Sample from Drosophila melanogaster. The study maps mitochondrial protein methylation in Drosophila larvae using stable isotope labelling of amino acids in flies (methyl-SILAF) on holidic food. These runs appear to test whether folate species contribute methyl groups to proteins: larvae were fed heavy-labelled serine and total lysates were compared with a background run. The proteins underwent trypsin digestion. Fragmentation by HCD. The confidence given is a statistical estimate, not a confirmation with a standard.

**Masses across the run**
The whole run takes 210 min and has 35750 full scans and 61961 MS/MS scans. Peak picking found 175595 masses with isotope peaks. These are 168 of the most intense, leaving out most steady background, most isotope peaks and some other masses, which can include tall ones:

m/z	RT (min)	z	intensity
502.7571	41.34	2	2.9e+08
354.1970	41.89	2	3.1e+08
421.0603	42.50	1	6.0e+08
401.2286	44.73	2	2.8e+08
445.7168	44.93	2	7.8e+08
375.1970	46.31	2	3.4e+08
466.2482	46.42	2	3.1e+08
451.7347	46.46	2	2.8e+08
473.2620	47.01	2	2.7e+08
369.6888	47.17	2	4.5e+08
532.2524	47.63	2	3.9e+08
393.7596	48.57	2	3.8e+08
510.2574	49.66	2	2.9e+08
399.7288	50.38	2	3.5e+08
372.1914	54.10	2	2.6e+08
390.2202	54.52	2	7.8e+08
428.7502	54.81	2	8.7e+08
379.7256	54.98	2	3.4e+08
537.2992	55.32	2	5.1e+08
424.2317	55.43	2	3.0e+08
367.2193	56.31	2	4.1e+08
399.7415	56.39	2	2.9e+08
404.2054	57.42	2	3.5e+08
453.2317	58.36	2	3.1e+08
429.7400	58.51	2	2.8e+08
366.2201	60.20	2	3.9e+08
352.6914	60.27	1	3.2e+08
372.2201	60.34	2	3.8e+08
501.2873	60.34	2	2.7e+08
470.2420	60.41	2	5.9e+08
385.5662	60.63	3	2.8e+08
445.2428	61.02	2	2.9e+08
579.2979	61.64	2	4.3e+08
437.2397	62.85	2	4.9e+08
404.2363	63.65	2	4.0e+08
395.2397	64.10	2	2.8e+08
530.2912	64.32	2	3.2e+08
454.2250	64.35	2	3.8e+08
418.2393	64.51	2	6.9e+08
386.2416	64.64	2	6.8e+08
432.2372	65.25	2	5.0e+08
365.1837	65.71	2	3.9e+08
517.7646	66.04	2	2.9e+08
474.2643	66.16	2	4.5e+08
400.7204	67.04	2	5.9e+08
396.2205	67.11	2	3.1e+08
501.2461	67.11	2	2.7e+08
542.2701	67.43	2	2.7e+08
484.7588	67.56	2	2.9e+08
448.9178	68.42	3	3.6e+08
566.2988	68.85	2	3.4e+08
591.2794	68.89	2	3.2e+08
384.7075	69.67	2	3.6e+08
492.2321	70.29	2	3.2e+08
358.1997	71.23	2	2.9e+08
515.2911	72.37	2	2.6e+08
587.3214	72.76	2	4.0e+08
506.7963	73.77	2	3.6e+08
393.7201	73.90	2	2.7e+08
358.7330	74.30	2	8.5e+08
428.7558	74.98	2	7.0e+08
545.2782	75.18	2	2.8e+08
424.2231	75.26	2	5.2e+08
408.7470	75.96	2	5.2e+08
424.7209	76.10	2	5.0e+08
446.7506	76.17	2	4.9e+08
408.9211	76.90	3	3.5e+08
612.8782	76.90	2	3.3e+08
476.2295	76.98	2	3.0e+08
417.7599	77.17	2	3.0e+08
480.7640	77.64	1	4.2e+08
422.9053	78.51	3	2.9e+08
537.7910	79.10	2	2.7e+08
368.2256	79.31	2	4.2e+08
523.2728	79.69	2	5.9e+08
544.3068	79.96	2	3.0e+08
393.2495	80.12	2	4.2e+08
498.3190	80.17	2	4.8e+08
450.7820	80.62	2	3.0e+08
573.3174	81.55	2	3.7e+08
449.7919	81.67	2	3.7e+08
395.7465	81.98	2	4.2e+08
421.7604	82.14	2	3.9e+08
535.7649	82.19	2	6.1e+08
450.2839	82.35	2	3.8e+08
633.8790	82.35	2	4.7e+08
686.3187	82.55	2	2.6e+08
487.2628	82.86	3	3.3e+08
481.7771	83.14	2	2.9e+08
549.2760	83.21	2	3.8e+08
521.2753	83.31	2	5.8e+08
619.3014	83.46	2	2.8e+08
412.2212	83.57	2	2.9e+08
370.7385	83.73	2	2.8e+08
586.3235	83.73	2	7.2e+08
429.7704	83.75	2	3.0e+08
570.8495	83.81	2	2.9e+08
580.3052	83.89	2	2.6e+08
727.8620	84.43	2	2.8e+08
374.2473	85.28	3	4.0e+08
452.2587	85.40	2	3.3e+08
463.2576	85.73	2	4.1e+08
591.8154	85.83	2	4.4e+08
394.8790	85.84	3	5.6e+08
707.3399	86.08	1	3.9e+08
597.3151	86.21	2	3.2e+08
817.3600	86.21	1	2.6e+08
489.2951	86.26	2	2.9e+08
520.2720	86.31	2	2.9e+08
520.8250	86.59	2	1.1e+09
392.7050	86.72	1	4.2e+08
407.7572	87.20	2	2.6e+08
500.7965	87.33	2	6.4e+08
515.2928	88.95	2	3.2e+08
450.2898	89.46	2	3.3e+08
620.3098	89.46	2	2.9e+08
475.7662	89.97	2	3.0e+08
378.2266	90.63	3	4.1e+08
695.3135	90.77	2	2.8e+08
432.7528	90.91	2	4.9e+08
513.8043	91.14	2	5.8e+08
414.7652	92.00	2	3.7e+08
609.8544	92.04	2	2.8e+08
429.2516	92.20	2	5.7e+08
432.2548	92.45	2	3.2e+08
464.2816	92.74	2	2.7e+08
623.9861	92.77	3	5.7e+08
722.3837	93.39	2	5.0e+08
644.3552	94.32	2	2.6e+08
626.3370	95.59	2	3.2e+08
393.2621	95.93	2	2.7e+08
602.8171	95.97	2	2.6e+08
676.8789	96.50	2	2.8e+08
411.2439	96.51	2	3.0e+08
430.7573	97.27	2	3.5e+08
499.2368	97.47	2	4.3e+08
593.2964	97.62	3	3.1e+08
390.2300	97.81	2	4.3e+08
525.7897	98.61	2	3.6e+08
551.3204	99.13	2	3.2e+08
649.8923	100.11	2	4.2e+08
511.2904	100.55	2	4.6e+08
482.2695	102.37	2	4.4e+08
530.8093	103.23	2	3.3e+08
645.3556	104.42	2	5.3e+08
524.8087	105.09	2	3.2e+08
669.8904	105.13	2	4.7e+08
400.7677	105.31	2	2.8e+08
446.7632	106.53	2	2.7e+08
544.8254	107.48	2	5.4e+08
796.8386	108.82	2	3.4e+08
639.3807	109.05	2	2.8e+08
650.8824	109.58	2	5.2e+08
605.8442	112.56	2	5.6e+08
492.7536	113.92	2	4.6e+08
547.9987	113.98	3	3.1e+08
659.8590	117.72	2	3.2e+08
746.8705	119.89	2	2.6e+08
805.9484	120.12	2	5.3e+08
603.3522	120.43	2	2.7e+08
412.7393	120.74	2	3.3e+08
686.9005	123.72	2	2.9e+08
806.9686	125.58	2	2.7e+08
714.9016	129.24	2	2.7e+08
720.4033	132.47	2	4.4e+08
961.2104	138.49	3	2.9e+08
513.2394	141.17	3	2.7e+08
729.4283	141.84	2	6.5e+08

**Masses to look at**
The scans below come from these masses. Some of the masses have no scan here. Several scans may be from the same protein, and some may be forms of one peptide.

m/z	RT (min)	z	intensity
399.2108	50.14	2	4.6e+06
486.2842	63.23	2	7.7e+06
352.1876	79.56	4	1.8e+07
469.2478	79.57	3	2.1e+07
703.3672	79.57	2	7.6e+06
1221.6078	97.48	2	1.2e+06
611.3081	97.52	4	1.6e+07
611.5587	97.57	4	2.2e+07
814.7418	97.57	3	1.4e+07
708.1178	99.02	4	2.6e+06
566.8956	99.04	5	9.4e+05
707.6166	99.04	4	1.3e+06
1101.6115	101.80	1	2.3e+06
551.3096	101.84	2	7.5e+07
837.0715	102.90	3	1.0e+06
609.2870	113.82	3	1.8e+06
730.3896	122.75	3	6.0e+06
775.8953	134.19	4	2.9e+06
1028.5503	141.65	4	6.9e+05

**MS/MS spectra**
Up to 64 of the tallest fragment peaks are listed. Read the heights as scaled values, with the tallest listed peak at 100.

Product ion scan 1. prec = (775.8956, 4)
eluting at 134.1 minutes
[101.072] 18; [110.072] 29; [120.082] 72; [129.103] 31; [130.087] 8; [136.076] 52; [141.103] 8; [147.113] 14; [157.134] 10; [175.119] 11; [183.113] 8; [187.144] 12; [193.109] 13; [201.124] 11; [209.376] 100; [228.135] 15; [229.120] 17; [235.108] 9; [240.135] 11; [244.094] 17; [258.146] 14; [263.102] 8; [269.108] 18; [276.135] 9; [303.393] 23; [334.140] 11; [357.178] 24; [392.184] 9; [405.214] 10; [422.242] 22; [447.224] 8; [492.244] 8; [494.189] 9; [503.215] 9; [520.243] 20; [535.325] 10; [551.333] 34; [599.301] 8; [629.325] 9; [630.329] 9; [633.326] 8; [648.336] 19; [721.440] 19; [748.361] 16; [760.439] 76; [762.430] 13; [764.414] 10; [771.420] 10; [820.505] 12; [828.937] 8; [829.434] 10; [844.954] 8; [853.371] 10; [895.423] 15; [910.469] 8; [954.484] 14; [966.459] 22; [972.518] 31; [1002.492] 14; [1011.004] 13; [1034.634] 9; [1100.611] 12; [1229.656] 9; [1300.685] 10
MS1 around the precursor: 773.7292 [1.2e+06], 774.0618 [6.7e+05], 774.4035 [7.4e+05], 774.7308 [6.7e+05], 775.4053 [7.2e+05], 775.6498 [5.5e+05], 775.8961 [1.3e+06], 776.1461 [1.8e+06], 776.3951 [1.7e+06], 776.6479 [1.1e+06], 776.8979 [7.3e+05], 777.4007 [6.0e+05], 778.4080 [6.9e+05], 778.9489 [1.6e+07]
What each peak is: 147.113 -> y1 +K | 422.242 -> y3 +FQ | 535.325 -> y4 +I | 760.439 -> y6 +PQ | 972.518 -> y8 +PD | 1100.611 -> y9 +K | 1229.656 -> y10 +E | 1300.685 -> y11 +A | 764.414 -> y13++ +VQ | 828.937 -> y14++ +E | 910.469 -> y15++ +Y | 1011.004 -> y17++ +NS | 229.120 -> b2 +LD | 357.178 -> b3 +Q | 520.243 -> b4 +Y | 633.326 -> b5 +L | 748.361 -> b6 +D | 895.423 -> b7 +F | 966.459 -> b8 +A | 129.103 -> y1-H2O | 130.087 -> y1-NH3 | 258.146 -> y2-NH3 | 405.214 -> y3-NH3 | 1002.492 -> y17-NH3++ | 503.215 -> b4-NH3 | 201.124 -> a2 | 492.244 -> a4 | 228.135 -> int IN | 235.108 -> int DF-CO | 244.094 -> int DQ | 263.102 -> int DF | 276.135 -> int FQ | 334.140 -> int DFA | 392.184 -> int YLD | 447.224 -> int LDFA | 494.189 -> int NSYE | 101.072 -> Q immonium | 120.082 -> F immonium | 136.076 -> Y immonium | 829.434 -> y14++ isotope
Peptide: LDQYLDFAINSYEVQAEKPDPQIFQK selected as M+1 (very high, 99%)
Protein: Rhythmically expressed gene 2 protein (Reg-2, Q94915)

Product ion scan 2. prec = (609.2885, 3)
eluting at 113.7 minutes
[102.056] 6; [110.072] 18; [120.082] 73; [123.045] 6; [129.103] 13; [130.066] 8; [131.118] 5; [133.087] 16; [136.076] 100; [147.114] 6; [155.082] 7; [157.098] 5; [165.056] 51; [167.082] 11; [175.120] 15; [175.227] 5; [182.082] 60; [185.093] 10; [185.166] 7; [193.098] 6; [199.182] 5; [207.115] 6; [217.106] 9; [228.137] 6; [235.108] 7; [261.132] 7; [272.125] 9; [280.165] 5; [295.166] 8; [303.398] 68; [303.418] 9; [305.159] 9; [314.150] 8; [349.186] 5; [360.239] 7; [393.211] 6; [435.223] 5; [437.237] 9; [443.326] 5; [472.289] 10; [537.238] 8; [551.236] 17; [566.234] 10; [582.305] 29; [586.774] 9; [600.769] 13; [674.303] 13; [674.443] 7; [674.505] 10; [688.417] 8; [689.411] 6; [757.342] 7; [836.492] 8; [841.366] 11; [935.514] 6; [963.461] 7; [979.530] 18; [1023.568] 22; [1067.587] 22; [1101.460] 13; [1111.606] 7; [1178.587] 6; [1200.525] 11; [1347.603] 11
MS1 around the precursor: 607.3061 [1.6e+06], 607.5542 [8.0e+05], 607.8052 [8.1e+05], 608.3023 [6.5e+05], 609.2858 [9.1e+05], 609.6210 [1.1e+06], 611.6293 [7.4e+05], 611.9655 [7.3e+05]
What each peak is: 182.082 -> y1 +Y | 295.166 -> y2 +L | 1101.460 -> b9 | 551.236 -> b9++ | 1200.525 -> b10 +V | 600.769 -> b10++ | 1347.603 -> b11 +F | 674.303 -> b11++ | 757.342 -> b13-H2O++ | 193.098 -> a2 | 102.056 -> E immonium | 110.072 -> H immonium | 120.082 -> F immonium | 136.076 -> Y immonium
Peptide: YGEDIDRDHVFPSLY (moderate, 80%)
Protein: Rhythmically expressed gene 2 protein (Reg-2, Q94915), if the peptide is right

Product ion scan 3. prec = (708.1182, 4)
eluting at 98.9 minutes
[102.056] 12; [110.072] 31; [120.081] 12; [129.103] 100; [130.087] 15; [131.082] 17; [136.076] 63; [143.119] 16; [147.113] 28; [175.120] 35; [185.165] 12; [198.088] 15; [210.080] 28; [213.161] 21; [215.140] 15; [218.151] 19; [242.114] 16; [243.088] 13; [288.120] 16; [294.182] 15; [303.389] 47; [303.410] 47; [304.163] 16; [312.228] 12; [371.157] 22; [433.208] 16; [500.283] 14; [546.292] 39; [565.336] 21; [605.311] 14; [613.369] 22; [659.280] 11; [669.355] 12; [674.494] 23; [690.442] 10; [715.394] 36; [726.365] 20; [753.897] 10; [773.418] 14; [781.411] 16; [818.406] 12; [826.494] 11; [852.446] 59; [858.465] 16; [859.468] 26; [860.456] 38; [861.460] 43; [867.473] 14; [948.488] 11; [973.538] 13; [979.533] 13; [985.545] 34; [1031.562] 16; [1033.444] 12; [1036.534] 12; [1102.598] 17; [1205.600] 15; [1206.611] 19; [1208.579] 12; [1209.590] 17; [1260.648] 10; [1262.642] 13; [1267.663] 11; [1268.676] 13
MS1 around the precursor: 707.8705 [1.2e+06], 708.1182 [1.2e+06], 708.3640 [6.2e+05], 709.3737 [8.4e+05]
What each peak is: 147.113 -> y1 +K | 218.151 -> y2 +A | 565.336 -> y5 +YLA | 781.411 -> y7 +TD | 1036.534 -> y10 +GPT | 1208.579 -> y12 +GD | 500.283 -> b5 | 613.369 -> b6 +L | 753.897 -> b13++ | 129.103 -> y1-H2O | 130.087 -> y1-NH3 | 102.056 -> E immonium | 110.072 -> H immonium | 136.076 -> Y immonium | 1209.590 -> y12 isotope
Peptide: SGLKNLKPEEC(cam)LHIGDGPTTDYLAAK selected as M+2 (high, 90%)
Protein: Rhythmically expressed gene 2 protein (Reg-2, Q94915)

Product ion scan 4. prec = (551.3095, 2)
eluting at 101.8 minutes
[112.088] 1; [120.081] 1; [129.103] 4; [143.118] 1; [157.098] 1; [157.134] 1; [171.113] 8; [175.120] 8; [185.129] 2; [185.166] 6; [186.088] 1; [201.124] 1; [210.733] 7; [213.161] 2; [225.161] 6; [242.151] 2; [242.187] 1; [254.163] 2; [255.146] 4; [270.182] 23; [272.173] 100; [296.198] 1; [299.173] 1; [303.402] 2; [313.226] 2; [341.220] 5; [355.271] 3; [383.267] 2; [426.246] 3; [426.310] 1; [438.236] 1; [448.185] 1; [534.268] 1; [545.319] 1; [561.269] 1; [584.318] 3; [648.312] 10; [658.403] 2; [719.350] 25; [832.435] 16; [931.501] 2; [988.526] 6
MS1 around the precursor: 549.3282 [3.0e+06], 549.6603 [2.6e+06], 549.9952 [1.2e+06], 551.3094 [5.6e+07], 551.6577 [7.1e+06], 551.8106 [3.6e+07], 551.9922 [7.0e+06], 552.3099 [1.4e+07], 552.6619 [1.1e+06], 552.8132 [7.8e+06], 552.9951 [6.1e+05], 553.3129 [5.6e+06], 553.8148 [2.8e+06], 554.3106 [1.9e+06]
What each peak is: 175.120 -> y1 +R | 272.173 -> y2 +P | 534.268 -> y4 +FD | 648.312 -> y5 +N | 719.350 -> y6 +A | 832.435 -> y7 +I | 931.501 -> y8 +V | 988.526 -> y9 +G | 171.113 -> b2 +LG | 270.182 -> b3 +V | 383.267 -> b4 +I | 254.163 -> y2-H2O | 255.146 -> y2-NH3 | 143.118 -> a2 | 242.187 -> a3 | 355.271 -> a4 | 129.103 -> int GV-CO | 157.098 -> int GV | 157.134 -> int IA-CO | 185.129 -> int IA | 185.166 -> int VI-CO | 186.088 -> int AN | 213.161 -> int VI | 299.173 -> int IAN | 341.220 -> int GVIA | 448.185 -> int ANFD | 112.088 -> R-NH3 immonium | 120.081 -> F immonium
Peptide: LGVIANFDPR (very high, 99%)
Protein: Rhythmically expressed gene 2 protein (Reg-2, Q94915)

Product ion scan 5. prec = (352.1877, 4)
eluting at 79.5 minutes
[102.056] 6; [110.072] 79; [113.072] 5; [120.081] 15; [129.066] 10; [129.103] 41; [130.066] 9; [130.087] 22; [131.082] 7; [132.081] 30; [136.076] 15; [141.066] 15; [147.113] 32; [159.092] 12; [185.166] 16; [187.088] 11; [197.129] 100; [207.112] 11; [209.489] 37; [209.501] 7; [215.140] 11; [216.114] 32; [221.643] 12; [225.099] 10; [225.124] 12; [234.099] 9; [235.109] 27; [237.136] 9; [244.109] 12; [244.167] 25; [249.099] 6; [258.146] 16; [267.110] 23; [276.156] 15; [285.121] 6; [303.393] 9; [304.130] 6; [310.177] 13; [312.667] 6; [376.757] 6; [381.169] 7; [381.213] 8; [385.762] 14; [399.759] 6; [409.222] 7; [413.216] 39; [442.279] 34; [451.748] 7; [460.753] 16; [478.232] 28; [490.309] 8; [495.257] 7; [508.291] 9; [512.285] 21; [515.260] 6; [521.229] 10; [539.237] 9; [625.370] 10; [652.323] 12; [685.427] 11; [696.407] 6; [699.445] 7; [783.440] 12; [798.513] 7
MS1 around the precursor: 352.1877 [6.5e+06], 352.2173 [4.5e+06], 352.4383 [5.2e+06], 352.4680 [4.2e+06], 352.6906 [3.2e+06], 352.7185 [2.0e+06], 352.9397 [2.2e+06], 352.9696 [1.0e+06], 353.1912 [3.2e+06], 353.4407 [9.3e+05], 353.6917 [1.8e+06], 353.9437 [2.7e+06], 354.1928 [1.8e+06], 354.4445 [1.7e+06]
What each peak is: 147.113 -> y1 +K | 276.156 -> y2 +E | 413.216 -> y3 +H | 207.112 -> y3++ | 512.285 -> y4 +V | 625.370 -> y5 +L | 696.407 -> y6 +A | 783.440 -> y7 +S | 460.753 -> y8++ +H | 129.103 -> y1-H2O | 130.087 -> y1-NH3 | 258.146 -> y2-H2O | 495.257 -> y4-NH3 | 451.748 -> y8-H2O++ | 225.124 -> b2-H2O | 102.056 -> a1 | 215.140 -> a2 | 381.169 -> int GWH | 409.222 -> int HSAL | 110.072 -> H immonium | 159.092 -> W immonium
Peptide: ELGWHSALVHEK (very high, 99%)
Protein: Rhythmically expressed gene 2 protein (Reg-2, Q94915)

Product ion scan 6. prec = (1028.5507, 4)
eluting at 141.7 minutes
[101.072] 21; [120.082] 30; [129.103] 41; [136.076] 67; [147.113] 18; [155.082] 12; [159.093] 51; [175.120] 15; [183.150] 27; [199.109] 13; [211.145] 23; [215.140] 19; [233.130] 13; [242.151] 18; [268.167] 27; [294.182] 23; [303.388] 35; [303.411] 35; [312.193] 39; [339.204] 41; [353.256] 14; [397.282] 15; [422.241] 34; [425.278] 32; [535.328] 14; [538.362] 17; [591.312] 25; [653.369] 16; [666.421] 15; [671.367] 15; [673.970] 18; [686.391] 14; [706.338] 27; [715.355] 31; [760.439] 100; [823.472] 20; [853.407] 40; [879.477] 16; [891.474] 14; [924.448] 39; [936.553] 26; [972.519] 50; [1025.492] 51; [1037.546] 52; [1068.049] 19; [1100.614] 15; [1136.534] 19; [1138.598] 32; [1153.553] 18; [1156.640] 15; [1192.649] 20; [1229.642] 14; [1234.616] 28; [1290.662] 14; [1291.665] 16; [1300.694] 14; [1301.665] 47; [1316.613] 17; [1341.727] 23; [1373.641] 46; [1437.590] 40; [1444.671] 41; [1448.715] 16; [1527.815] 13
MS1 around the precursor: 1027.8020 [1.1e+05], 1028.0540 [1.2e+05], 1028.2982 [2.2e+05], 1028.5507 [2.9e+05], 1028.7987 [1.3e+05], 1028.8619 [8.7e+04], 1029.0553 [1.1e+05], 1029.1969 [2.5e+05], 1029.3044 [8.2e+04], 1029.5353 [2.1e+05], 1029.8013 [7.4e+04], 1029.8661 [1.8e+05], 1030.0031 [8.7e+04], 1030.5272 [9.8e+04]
What each peak is: 147.113 -> y1 +K | 422.241 -> y3 +FQ | 535.328 -> y4 +I | 268.167 -> y4++ | 760.439 -> y6 +PQ | 972.519 -> y8 +PD | 1100.614 -> y9 +K | 1300.694 -> y11 +AE | 1527.815 -> y13 +VQ | 1290.662 -> y22++ | 211.145 -> b2 +LP | 312.193 -> b3 +T | 425.278 -> b4 +L | 538.362 -> b5 +L | 666.421 -> b6 +Q | 129.103 -> y1-H2O | 294.182 -> b3-H2O | 183.150 -> a2 | 397.282 -> a4 | 339.204 -> int PQI | 101.072 -> Q immonium | 120.082 -> F immonium | 136.076 -> Y immonium
Peptide: LPTLLQNTKLDQYLDFAINSYEVQAEKPDPQIFQK selected as M+3 (low, 50%); else LPTLLQNTKLDQYLDFAIN(deam)SYEVQAEKPDPQIFQK selected as M+2 (very low, 20%); else LPTLLQN(deam)TKLDQYLDFAINSYEVQAEKPDPQIFQK selected as M+2 (very low, 15%)
The 1 Da shift has two readings: isotope or deamidation.
Protein: Rhythmically expressed gene 2 protein (Reg-2, Q94915)

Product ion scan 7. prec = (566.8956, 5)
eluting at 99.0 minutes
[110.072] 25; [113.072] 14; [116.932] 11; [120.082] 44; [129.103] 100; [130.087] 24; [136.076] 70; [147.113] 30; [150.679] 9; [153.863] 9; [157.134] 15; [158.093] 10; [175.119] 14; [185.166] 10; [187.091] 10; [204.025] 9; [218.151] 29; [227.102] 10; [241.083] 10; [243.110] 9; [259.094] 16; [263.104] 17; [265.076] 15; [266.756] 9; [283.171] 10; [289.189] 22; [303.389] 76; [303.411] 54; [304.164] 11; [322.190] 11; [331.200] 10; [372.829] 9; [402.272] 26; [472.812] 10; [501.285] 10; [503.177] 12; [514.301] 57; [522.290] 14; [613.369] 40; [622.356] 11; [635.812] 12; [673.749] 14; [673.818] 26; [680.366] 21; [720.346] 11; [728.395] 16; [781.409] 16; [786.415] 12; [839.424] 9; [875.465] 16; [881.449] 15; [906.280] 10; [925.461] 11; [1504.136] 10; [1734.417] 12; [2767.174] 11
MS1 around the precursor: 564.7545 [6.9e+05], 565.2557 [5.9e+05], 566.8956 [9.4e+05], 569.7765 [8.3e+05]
What each peak is: 147.113 -> y1 +K | 218.151 -> y2 +A | 289.189 -> y3 +A | 402.272 -> y4 +L | 283.171 -> y5++ +Y | 680.366 -> y6 +D | 781.409 -> y7 +T | 786.415 -> y15++ | 613.369 -> b6 | 129.103 -> y1-H2O | 130.087 -> y1-NH3 | 110.072 -> H immonium | 136.076 -> Y immonium
Peptide: SGLKNLKPEEC(cam)LHIGDGPTTDYLAAK selected as M+3 (high, 85%)
Protein: Rhythmically expressed gene 2 protein (Reg-2, Q94915)

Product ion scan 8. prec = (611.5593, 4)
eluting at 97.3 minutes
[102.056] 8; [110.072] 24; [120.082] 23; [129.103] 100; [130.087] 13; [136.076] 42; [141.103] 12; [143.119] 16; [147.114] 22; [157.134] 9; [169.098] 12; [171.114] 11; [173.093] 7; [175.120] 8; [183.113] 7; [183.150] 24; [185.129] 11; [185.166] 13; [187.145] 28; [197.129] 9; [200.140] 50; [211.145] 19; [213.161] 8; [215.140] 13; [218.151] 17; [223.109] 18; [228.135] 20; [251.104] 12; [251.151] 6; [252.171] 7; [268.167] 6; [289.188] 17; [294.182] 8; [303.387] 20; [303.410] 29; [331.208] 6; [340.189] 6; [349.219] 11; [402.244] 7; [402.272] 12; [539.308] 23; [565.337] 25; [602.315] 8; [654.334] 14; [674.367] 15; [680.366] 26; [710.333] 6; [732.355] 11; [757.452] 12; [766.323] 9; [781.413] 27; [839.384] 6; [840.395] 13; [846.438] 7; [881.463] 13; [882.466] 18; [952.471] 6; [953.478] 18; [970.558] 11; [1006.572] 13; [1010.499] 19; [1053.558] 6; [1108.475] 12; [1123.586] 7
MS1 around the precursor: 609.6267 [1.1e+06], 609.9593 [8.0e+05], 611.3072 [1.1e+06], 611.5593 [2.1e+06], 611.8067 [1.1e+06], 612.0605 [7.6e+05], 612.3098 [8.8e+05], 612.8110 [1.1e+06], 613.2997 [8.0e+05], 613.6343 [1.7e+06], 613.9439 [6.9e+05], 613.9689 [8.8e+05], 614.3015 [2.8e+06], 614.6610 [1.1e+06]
What each peak is: 147.114 -> y1 +K | 218.151 -> y2 +A | 289.188 -> y3 +A | 402.272 -> y4 +L | 565.337 -> y5 +Y | 680.366 -> y6 +D | 781.413 -> y7 +T | 882.466 -> y8 +T | 228.135 -> b2 +NL | 732.355 -> b13++ | 129.103 -> y1-H2O | 130.087 -> y1-NH3 | 200.140 -> a2 | 766.323 -> int PEEC(cam)LH | 102.056 -> E immonium | 110.072 -> H immonium | 136.076 -> Y immonium
Peptide: NLKPEEC(cam)LHIGDGPTTDYLAAK selected as M+1 (high, 90%)
Protein: Rhythmically expressed gene 2 protein (Reg-2, Q94915)

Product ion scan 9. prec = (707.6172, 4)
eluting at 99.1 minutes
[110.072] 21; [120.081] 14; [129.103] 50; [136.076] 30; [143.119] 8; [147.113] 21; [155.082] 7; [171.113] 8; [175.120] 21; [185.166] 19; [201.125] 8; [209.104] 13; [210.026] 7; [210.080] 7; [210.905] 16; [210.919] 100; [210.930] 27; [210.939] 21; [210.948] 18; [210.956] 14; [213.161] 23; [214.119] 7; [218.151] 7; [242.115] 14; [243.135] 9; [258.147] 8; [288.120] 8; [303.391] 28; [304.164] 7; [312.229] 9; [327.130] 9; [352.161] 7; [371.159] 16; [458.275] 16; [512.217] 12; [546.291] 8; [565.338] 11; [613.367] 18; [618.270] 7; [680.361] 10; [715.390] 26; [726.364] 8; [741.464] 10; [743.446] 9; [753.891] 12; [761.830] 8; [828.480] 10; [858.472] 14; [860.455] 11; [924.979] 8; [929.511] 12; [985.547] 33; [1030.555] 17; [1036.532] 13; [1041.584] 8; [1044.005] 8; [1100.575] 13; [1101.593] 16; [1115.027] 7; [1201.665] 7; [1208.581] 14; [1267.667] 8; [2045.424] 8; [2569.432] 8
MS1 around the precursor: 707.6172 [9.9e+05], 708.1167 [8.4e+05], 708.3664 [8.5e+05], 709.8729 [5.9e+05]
What each peak is: 147.113 -> y1 +K | 218.151 -> y2 +A | 565.338 -> y5 +YLA | 680.361 -> y6 +D | 1036.532 -> y10 | 1208.581 -> y12 +GD | 1044.005 -> y19++ | 258.147 -> b3 +SGL | 613.367 -> b6 +KNL | 741.464 -> b7 +K | 753.891 -> b13++ | 924.979 -> b17++ | 129.103 -> y1-H2O | 201.125 -> y2-NH3 | 327.130 -> int GDGP | 371.159 -> int DGPT | 110.072 -> H immonium | 136.076 -> Y immonium
Peptide: SGLKNLKPEEC(cam)LHIGDGPTTDYLAAK (high, 90%)
Protein: Rhythmically expressed gene 2 protein (Reg-2, Q94915)

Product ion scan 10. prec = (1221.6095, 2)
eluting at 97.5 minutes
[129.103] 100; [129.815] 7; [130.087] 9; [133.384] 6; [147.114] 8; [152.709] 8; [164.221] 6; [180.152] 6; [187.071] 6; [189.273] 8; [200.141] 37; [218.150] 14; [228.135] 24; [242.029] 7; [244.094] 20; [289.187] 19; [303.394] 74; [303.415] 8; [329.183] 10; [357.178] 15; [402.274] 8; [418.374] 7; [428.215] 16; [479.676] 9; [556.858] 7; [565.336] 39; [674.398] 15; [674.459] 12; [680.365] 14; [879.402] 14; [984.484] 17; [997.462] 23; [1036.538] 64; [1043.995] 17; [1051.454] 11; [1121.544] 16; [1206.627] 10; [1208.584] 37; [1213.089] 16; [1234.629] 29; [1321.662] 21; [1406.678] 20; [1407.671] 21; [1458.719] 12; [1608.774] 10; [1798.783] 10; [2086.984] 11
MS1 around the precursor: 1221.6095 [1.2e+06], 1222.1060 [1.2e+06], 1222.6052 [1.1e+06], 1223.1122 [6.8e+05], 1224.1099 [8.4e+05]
Compared with scan 9, the neutral mass is about 385.24 Da lighter. Recurring here: scan 9's y1, y2, y5, y6, y10, y12 and y19++. Shifted by that mass: that scan's b6 to 228.135 (b2 here).
What each peak is: 147.114 -> y1 +K | 218.150 -> y2 +A | 289.187 -> y3 +A | 402.274 -> y4 +L | 565.336 -> y5 +Y | 680.365 -> y6 +D | 1036.538 -> y10 | 1208.584 -> y12 +GD | 1321.662 -> y13 +I | 1458.719 -> y14 +H | 2086.984 -> y19 | 1043.995 -> y19++ | 228.135 -> b2 +NL | 984.484 -> b8 | 1121.544 -> b9 +H | 1234.629 -> b10 +I | 1406.678 -> b12 +GD | 129.103 -> y1-H2O | 130.087 -> y1-NH3 | 200.141 -> a2 | 1206.627 -> a10 | 1213.089 -> p-NH3++ | 357.178 -> int GPTT | 1407.671 -> b12 isotope
Peptide: NLKPEEC(cam)LHIGDGPTTDYLAAK (very high, 99%)
Protein: Rhythmically expressed gene 2 protein (Reg-2, Q94915)

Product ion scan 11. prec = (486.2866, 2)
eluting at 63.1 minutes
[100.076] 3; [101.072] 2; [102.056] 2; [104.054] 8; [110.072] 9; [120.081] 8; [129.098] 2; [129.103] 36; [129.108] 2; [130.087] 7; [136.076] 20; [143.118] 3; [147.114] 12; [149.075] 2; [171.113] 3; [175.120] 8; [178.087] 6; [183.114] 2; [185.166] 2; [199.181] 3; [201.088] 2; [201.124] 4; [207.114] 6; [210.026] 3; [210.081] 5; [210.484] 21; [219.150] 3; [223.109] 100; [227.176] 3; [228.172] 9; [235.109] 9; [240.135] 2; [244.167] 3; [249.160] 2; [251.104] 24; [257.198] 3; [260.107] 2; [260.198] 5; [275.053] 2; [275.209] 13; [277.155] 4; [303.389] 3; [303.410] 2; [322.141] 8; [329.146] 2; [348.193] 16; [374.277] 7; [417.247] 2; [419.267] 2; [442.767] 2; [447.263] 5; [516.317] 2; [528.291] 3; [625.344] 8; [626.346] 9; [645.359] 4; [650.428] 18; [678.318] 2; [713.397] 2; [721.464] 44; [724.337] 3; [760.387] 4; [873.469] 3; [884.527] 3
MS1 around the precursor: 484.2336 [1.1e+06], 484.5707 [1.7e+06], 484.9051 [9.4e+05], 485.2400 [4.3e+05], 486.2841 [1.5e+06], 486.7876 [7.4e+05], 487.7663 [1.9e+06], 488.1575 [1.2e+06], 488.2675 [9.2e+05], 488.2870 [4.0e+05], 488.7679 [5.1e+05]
What each peak is: 147.114 -> y1 +K | 275.209 -> y2 +K | 374.277 -> y3 +V | 650.428 -> y5 +YL | 721.464 -> y6 +A | 884.527 -> y7 +Y | 442.767 -> y7++ | 251.104 -> b2 +SY | 322.141 -> b3 +A | 129.103 -> y1-H2O | 130.087 -> y1-NH3 | 257.198 -> y2-H2O | 223.109 -> a2 | 207.114 -> int YA-CO | 228.172 -> int VK | 235.109 -> int YA | 249.160 -> int YL-CO | 277.155 -> int YL | 348.193 -> int AYL | 447.263 -> int AYLV | 136.076 -> Y immonium
Peptide: SYAYLVKK (high, 90%)
Protein: Rhythmically expressed gene 2 protein (Reg-2, Q94915)

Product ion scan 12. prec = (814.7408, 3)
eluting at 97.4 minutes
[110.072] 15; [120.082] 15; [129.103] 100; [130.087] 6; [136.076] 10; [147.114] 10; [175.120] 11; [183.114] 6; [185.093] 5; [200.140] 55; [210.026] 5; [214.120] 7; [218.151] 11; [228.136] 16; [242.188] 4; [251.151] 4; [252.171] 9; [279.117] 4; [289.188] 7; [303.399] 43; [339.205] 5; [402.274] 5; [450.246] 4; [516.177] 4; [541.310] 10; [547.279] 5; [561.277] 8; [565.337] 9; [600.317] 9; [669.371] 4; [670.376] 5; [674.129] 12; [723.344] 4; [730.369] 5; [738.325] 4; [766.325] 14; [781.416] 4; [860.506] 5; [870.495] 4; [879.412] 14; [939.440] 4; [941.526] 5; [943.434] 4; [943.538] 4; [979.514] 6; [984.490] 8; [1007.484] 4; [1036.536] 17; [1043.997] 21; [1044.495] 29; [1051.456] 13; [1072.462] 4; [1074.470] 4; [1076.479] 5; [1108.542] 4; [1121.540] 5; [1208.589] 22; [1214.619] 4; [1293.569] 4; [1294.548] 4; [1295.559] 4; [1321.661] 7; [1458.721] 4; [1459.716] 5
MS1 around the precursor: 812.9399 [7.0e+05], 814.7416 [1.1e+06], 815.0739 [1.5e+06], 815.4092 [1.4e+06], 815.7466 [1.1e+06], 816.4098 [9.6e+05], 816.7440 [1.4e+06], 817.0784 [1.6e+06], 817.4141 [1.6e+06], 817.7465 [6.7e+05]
Same neutral mass as scan 10, at another charge and at about the same time. Shared peaks include that scan's y3, y4, y5, y10, y12, y13, y14 and y19++.
What each peak is: 147.114 -> y1 +K | 218.151 -> y2 +A | 289.188 -> y3 +A | 402.274 -> y4 +L | 565.337 -> y5 +Y | 781.416 -> y7 +TD | 979.514 -> y9 +PT | 1036.536 -> y10 +G | 1208.589 -> y12 +GD | 1321.661 -> y13 +I | 1458.721 -> y14 +H | 1043.997 -> y19++ | 228.136 -> b2 +NL | 984.490 -> b8 | 1121.540 -> b9 +H | 561.277 -> b9++ | 939.440 -> b17++ | 129.103 -> y1-H2O | 130.087 -> y1-NH3 | 339.205 -> b3-NH3 | 723.344 -> b13-H2O++ | 200.140 -> a2 | 516.177 -> int PEEC(cam) | 766.325 -> int PEEC(cam)LH | 110.072 -> H immonium | 136.076 -> Y immonium | 1044.495 -> y19++ isotope | 1459.716 -> y14 isotope
Peptide: NLKPEEC(cam)LHIGDGPTTDYLAAK (very high, 99%)
Protein: Rhythmically expressed gene 2 protein (Reg-2, Q94915)

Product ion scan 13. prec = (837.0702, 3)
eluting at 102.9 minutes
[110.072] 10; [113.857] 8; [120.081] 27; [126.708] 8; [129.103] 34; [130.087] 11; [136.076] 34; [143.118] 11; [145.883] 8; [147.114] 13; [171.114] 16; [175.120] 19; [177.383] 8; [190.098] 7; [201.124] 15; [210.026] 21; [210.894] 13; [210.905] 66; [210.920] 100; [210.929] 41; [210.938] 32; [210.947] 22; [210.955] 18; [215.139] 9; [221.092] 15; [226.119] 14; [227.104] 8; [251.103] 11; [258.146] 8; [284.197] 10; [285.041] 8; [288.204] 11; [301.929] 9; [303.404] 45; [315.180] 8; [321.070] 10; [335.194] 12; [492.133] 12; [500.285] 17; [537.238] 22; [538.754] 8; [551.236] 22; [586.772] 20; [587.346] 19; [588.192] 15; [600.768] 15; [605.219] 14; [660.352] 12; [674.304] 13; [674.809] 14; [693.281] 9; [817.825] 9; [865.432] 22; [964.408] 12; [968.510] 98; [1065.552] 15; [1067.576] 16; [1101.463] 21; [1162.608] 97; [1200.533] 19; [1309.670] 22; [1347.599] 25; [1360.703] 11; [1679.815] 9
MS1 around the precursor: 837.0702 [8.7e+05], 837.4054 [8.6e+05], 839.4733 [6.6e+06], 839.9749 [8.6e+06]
What each peak is: 147.114 -> y1 +K | 865.432 -> y6 | 1065.552 -> y8 +SL | 1162.608 -> y9 +P | 1309.670 -> y10 +F | 221.092 -> b2 +YG | 693.281 -> b6 | 964.408 -> b8 +RD | 1101.463 -> b9 +H | 551.236 -> b9++ | 1200.533 -> b10 +V | 600.768 -> b10++ | 1347.599 -> b11 +F | 674.304 -> b11++ | 129.103 -> y1-H2O | 130.087 -> y1-NH3 | 110.072 -> H immonium | 120.081 -> F immonium | 136.076 -> Y immonium | 674.809 -> b11++ isotope
Peptide: YGEDIDRDHVFPSLYDFHK(fo)K (very low, 25%); else YGEDIDRDHVFPS(fo)LYDFHKK (very low, 10%)
The fragments leave the site open.
Protein: Rhythmically expressed gene 2 protein (Reg-2, Q94915), if the peptide is right

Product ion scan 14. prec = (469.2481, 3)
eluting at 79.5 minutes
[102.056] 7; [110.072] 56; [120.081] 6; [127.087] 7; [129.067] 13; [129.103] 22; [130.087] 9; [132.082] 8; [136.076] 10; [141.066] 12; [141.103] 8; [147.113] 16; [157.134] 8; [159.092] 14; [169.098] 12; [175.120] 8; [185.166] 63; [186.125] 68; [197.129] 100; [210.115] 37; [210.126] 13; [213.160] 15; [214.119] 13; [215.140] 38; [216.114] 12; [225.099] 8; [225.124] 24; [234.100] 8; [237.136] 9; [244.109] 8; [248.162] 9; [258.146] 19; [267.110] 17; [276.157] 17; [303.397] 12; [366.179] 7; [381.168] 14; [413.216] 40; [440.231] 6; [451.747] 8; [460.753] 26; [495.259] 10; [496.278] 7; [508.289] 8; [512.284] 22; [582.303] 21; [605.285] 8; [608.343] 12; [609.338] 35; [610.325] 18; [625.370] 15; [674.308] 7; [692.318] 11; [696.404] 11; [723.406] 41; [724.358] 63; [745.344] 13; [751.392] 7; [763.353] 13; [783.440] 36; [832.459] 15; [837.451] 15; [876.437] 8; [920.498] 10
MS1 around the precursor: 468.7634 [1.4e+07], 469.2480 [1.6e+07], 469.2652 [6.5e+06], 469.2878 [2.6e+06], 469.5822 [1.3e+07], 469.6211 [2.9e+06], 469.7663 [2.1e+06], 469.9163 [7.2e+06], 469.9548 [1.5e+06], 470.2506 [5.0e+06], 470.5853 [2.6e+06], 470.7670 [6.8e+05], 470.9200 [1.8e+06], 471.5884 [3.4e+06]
Same neutral mass as scan 5, in a different charge state and at about the same time. Shared peaks include that scan's y1, y2, y3, y4, y5, y6, y7 and y8++.
What each peak is: 147.113 -> y1 +K | 276.157 -> y2 +E | 413.216 -> y3 +H | 512.284 -> y4 +V | 625.370 -> y5 +L | 696.404 -> y6 +A | 783.440 -> y7 +S | 920.498 -> y8 +H | 460.753 -> y8++ | 582.303 -> y10++ +GW | 129.103 -> y1-H2O | 130.087 -> y1-NH3 | 258.146 -> y2-H2O | 495.259 -> y4-NH3 | 608.343 -> y5-NH3 | 451.747 -> y8-H2O++ | 225.124 -> b2-H2O | 605.285 -> b5-H2O | 692.318 -> b6-H2O | 763.353 -> b7-H2O | 876.437 -> b8-H2O | 102.056 -> a1 | 215.140 -> a2 | 366.179 -> int VHE | 381.168 -> int GWH | 110.072 -> H immonium | 159.092 -> W immonium
Peptide: ELGWHSALVHEK (very high, 99%)
Protein: Rhythmically expressed gene 2 protein (Reg-2, Q94915)

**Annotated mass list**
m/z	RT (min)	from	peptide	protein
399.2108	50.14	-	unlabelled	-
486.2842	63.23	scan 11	SYAYLVKK	Reg-2
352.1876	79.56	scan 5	ELGWHSALVHEK	Reg-2
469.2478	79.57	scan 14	ELGWHSALVHEK	Reg-2
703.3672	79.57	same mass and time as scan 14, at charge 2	ELGWHSALVHEK	Reg-2
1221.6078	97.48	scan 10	NLKPEEC(cam)LHIGDGPTTDYLAAK	Reg-2
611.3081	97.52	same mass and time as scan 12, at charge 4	NLKPEEC(cam)LHIGDGPTTDYLAAK	Reg-2
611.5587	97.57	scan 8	NLKPEEC(cam)LHIGDGPTTDYLAAK selected as M+1	Reg-2
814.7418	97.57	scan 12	NLKPEEC(cam)LHIGDGPTTDYLAAK	Reg-2
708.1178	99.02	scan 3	SGLKNLKPEEC(cam)LHIGDGPTTDYLAAK selected as M+2	Reg-2
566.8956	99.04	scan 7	SGLKNLKPEEC(cam)LHIGDGPTTDYLAAK selected as M+3	Reg-2
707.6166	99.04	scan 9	SGLKNLKPEEC(cam)LHIGDGPTTDYLAAK	Reg-2
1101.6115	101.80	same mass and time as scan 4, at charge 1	LGVIANFDPR	Reg-2
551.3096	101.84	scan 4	LGVIANFDPR	Reg-2
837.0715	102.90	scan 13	YGEDIDRDHVFPSLYDFHK(fo)K (only a guess)	Reg-2, if the peptide is right
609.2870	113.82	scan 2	YGEDIDRDHVFPSLY (uncertain)	Reg-2, if the peptide is right
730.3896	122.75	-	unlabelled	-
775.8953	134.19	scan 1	LDQYLDFAINSYEVQAEKPDPQIFQK selected as M+1	Reg-2
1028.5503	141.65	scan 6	LPTLLQNTKLDQYLDFAINSYEVQAEKPDPQIFQK selected as M+3 (uncertain)	Reg-2

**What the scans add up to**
- Scans 1, 3, 4, 5, 6, 7, 8, 9, 10, 11, 12 and 14: 7 peptides of Rhythmically expressed gene 2 protein (Reg-2, Q94915). These scans cover residues 138-182 and 187-232 of its 260 residues. Scans 2 and 13 may belong here too.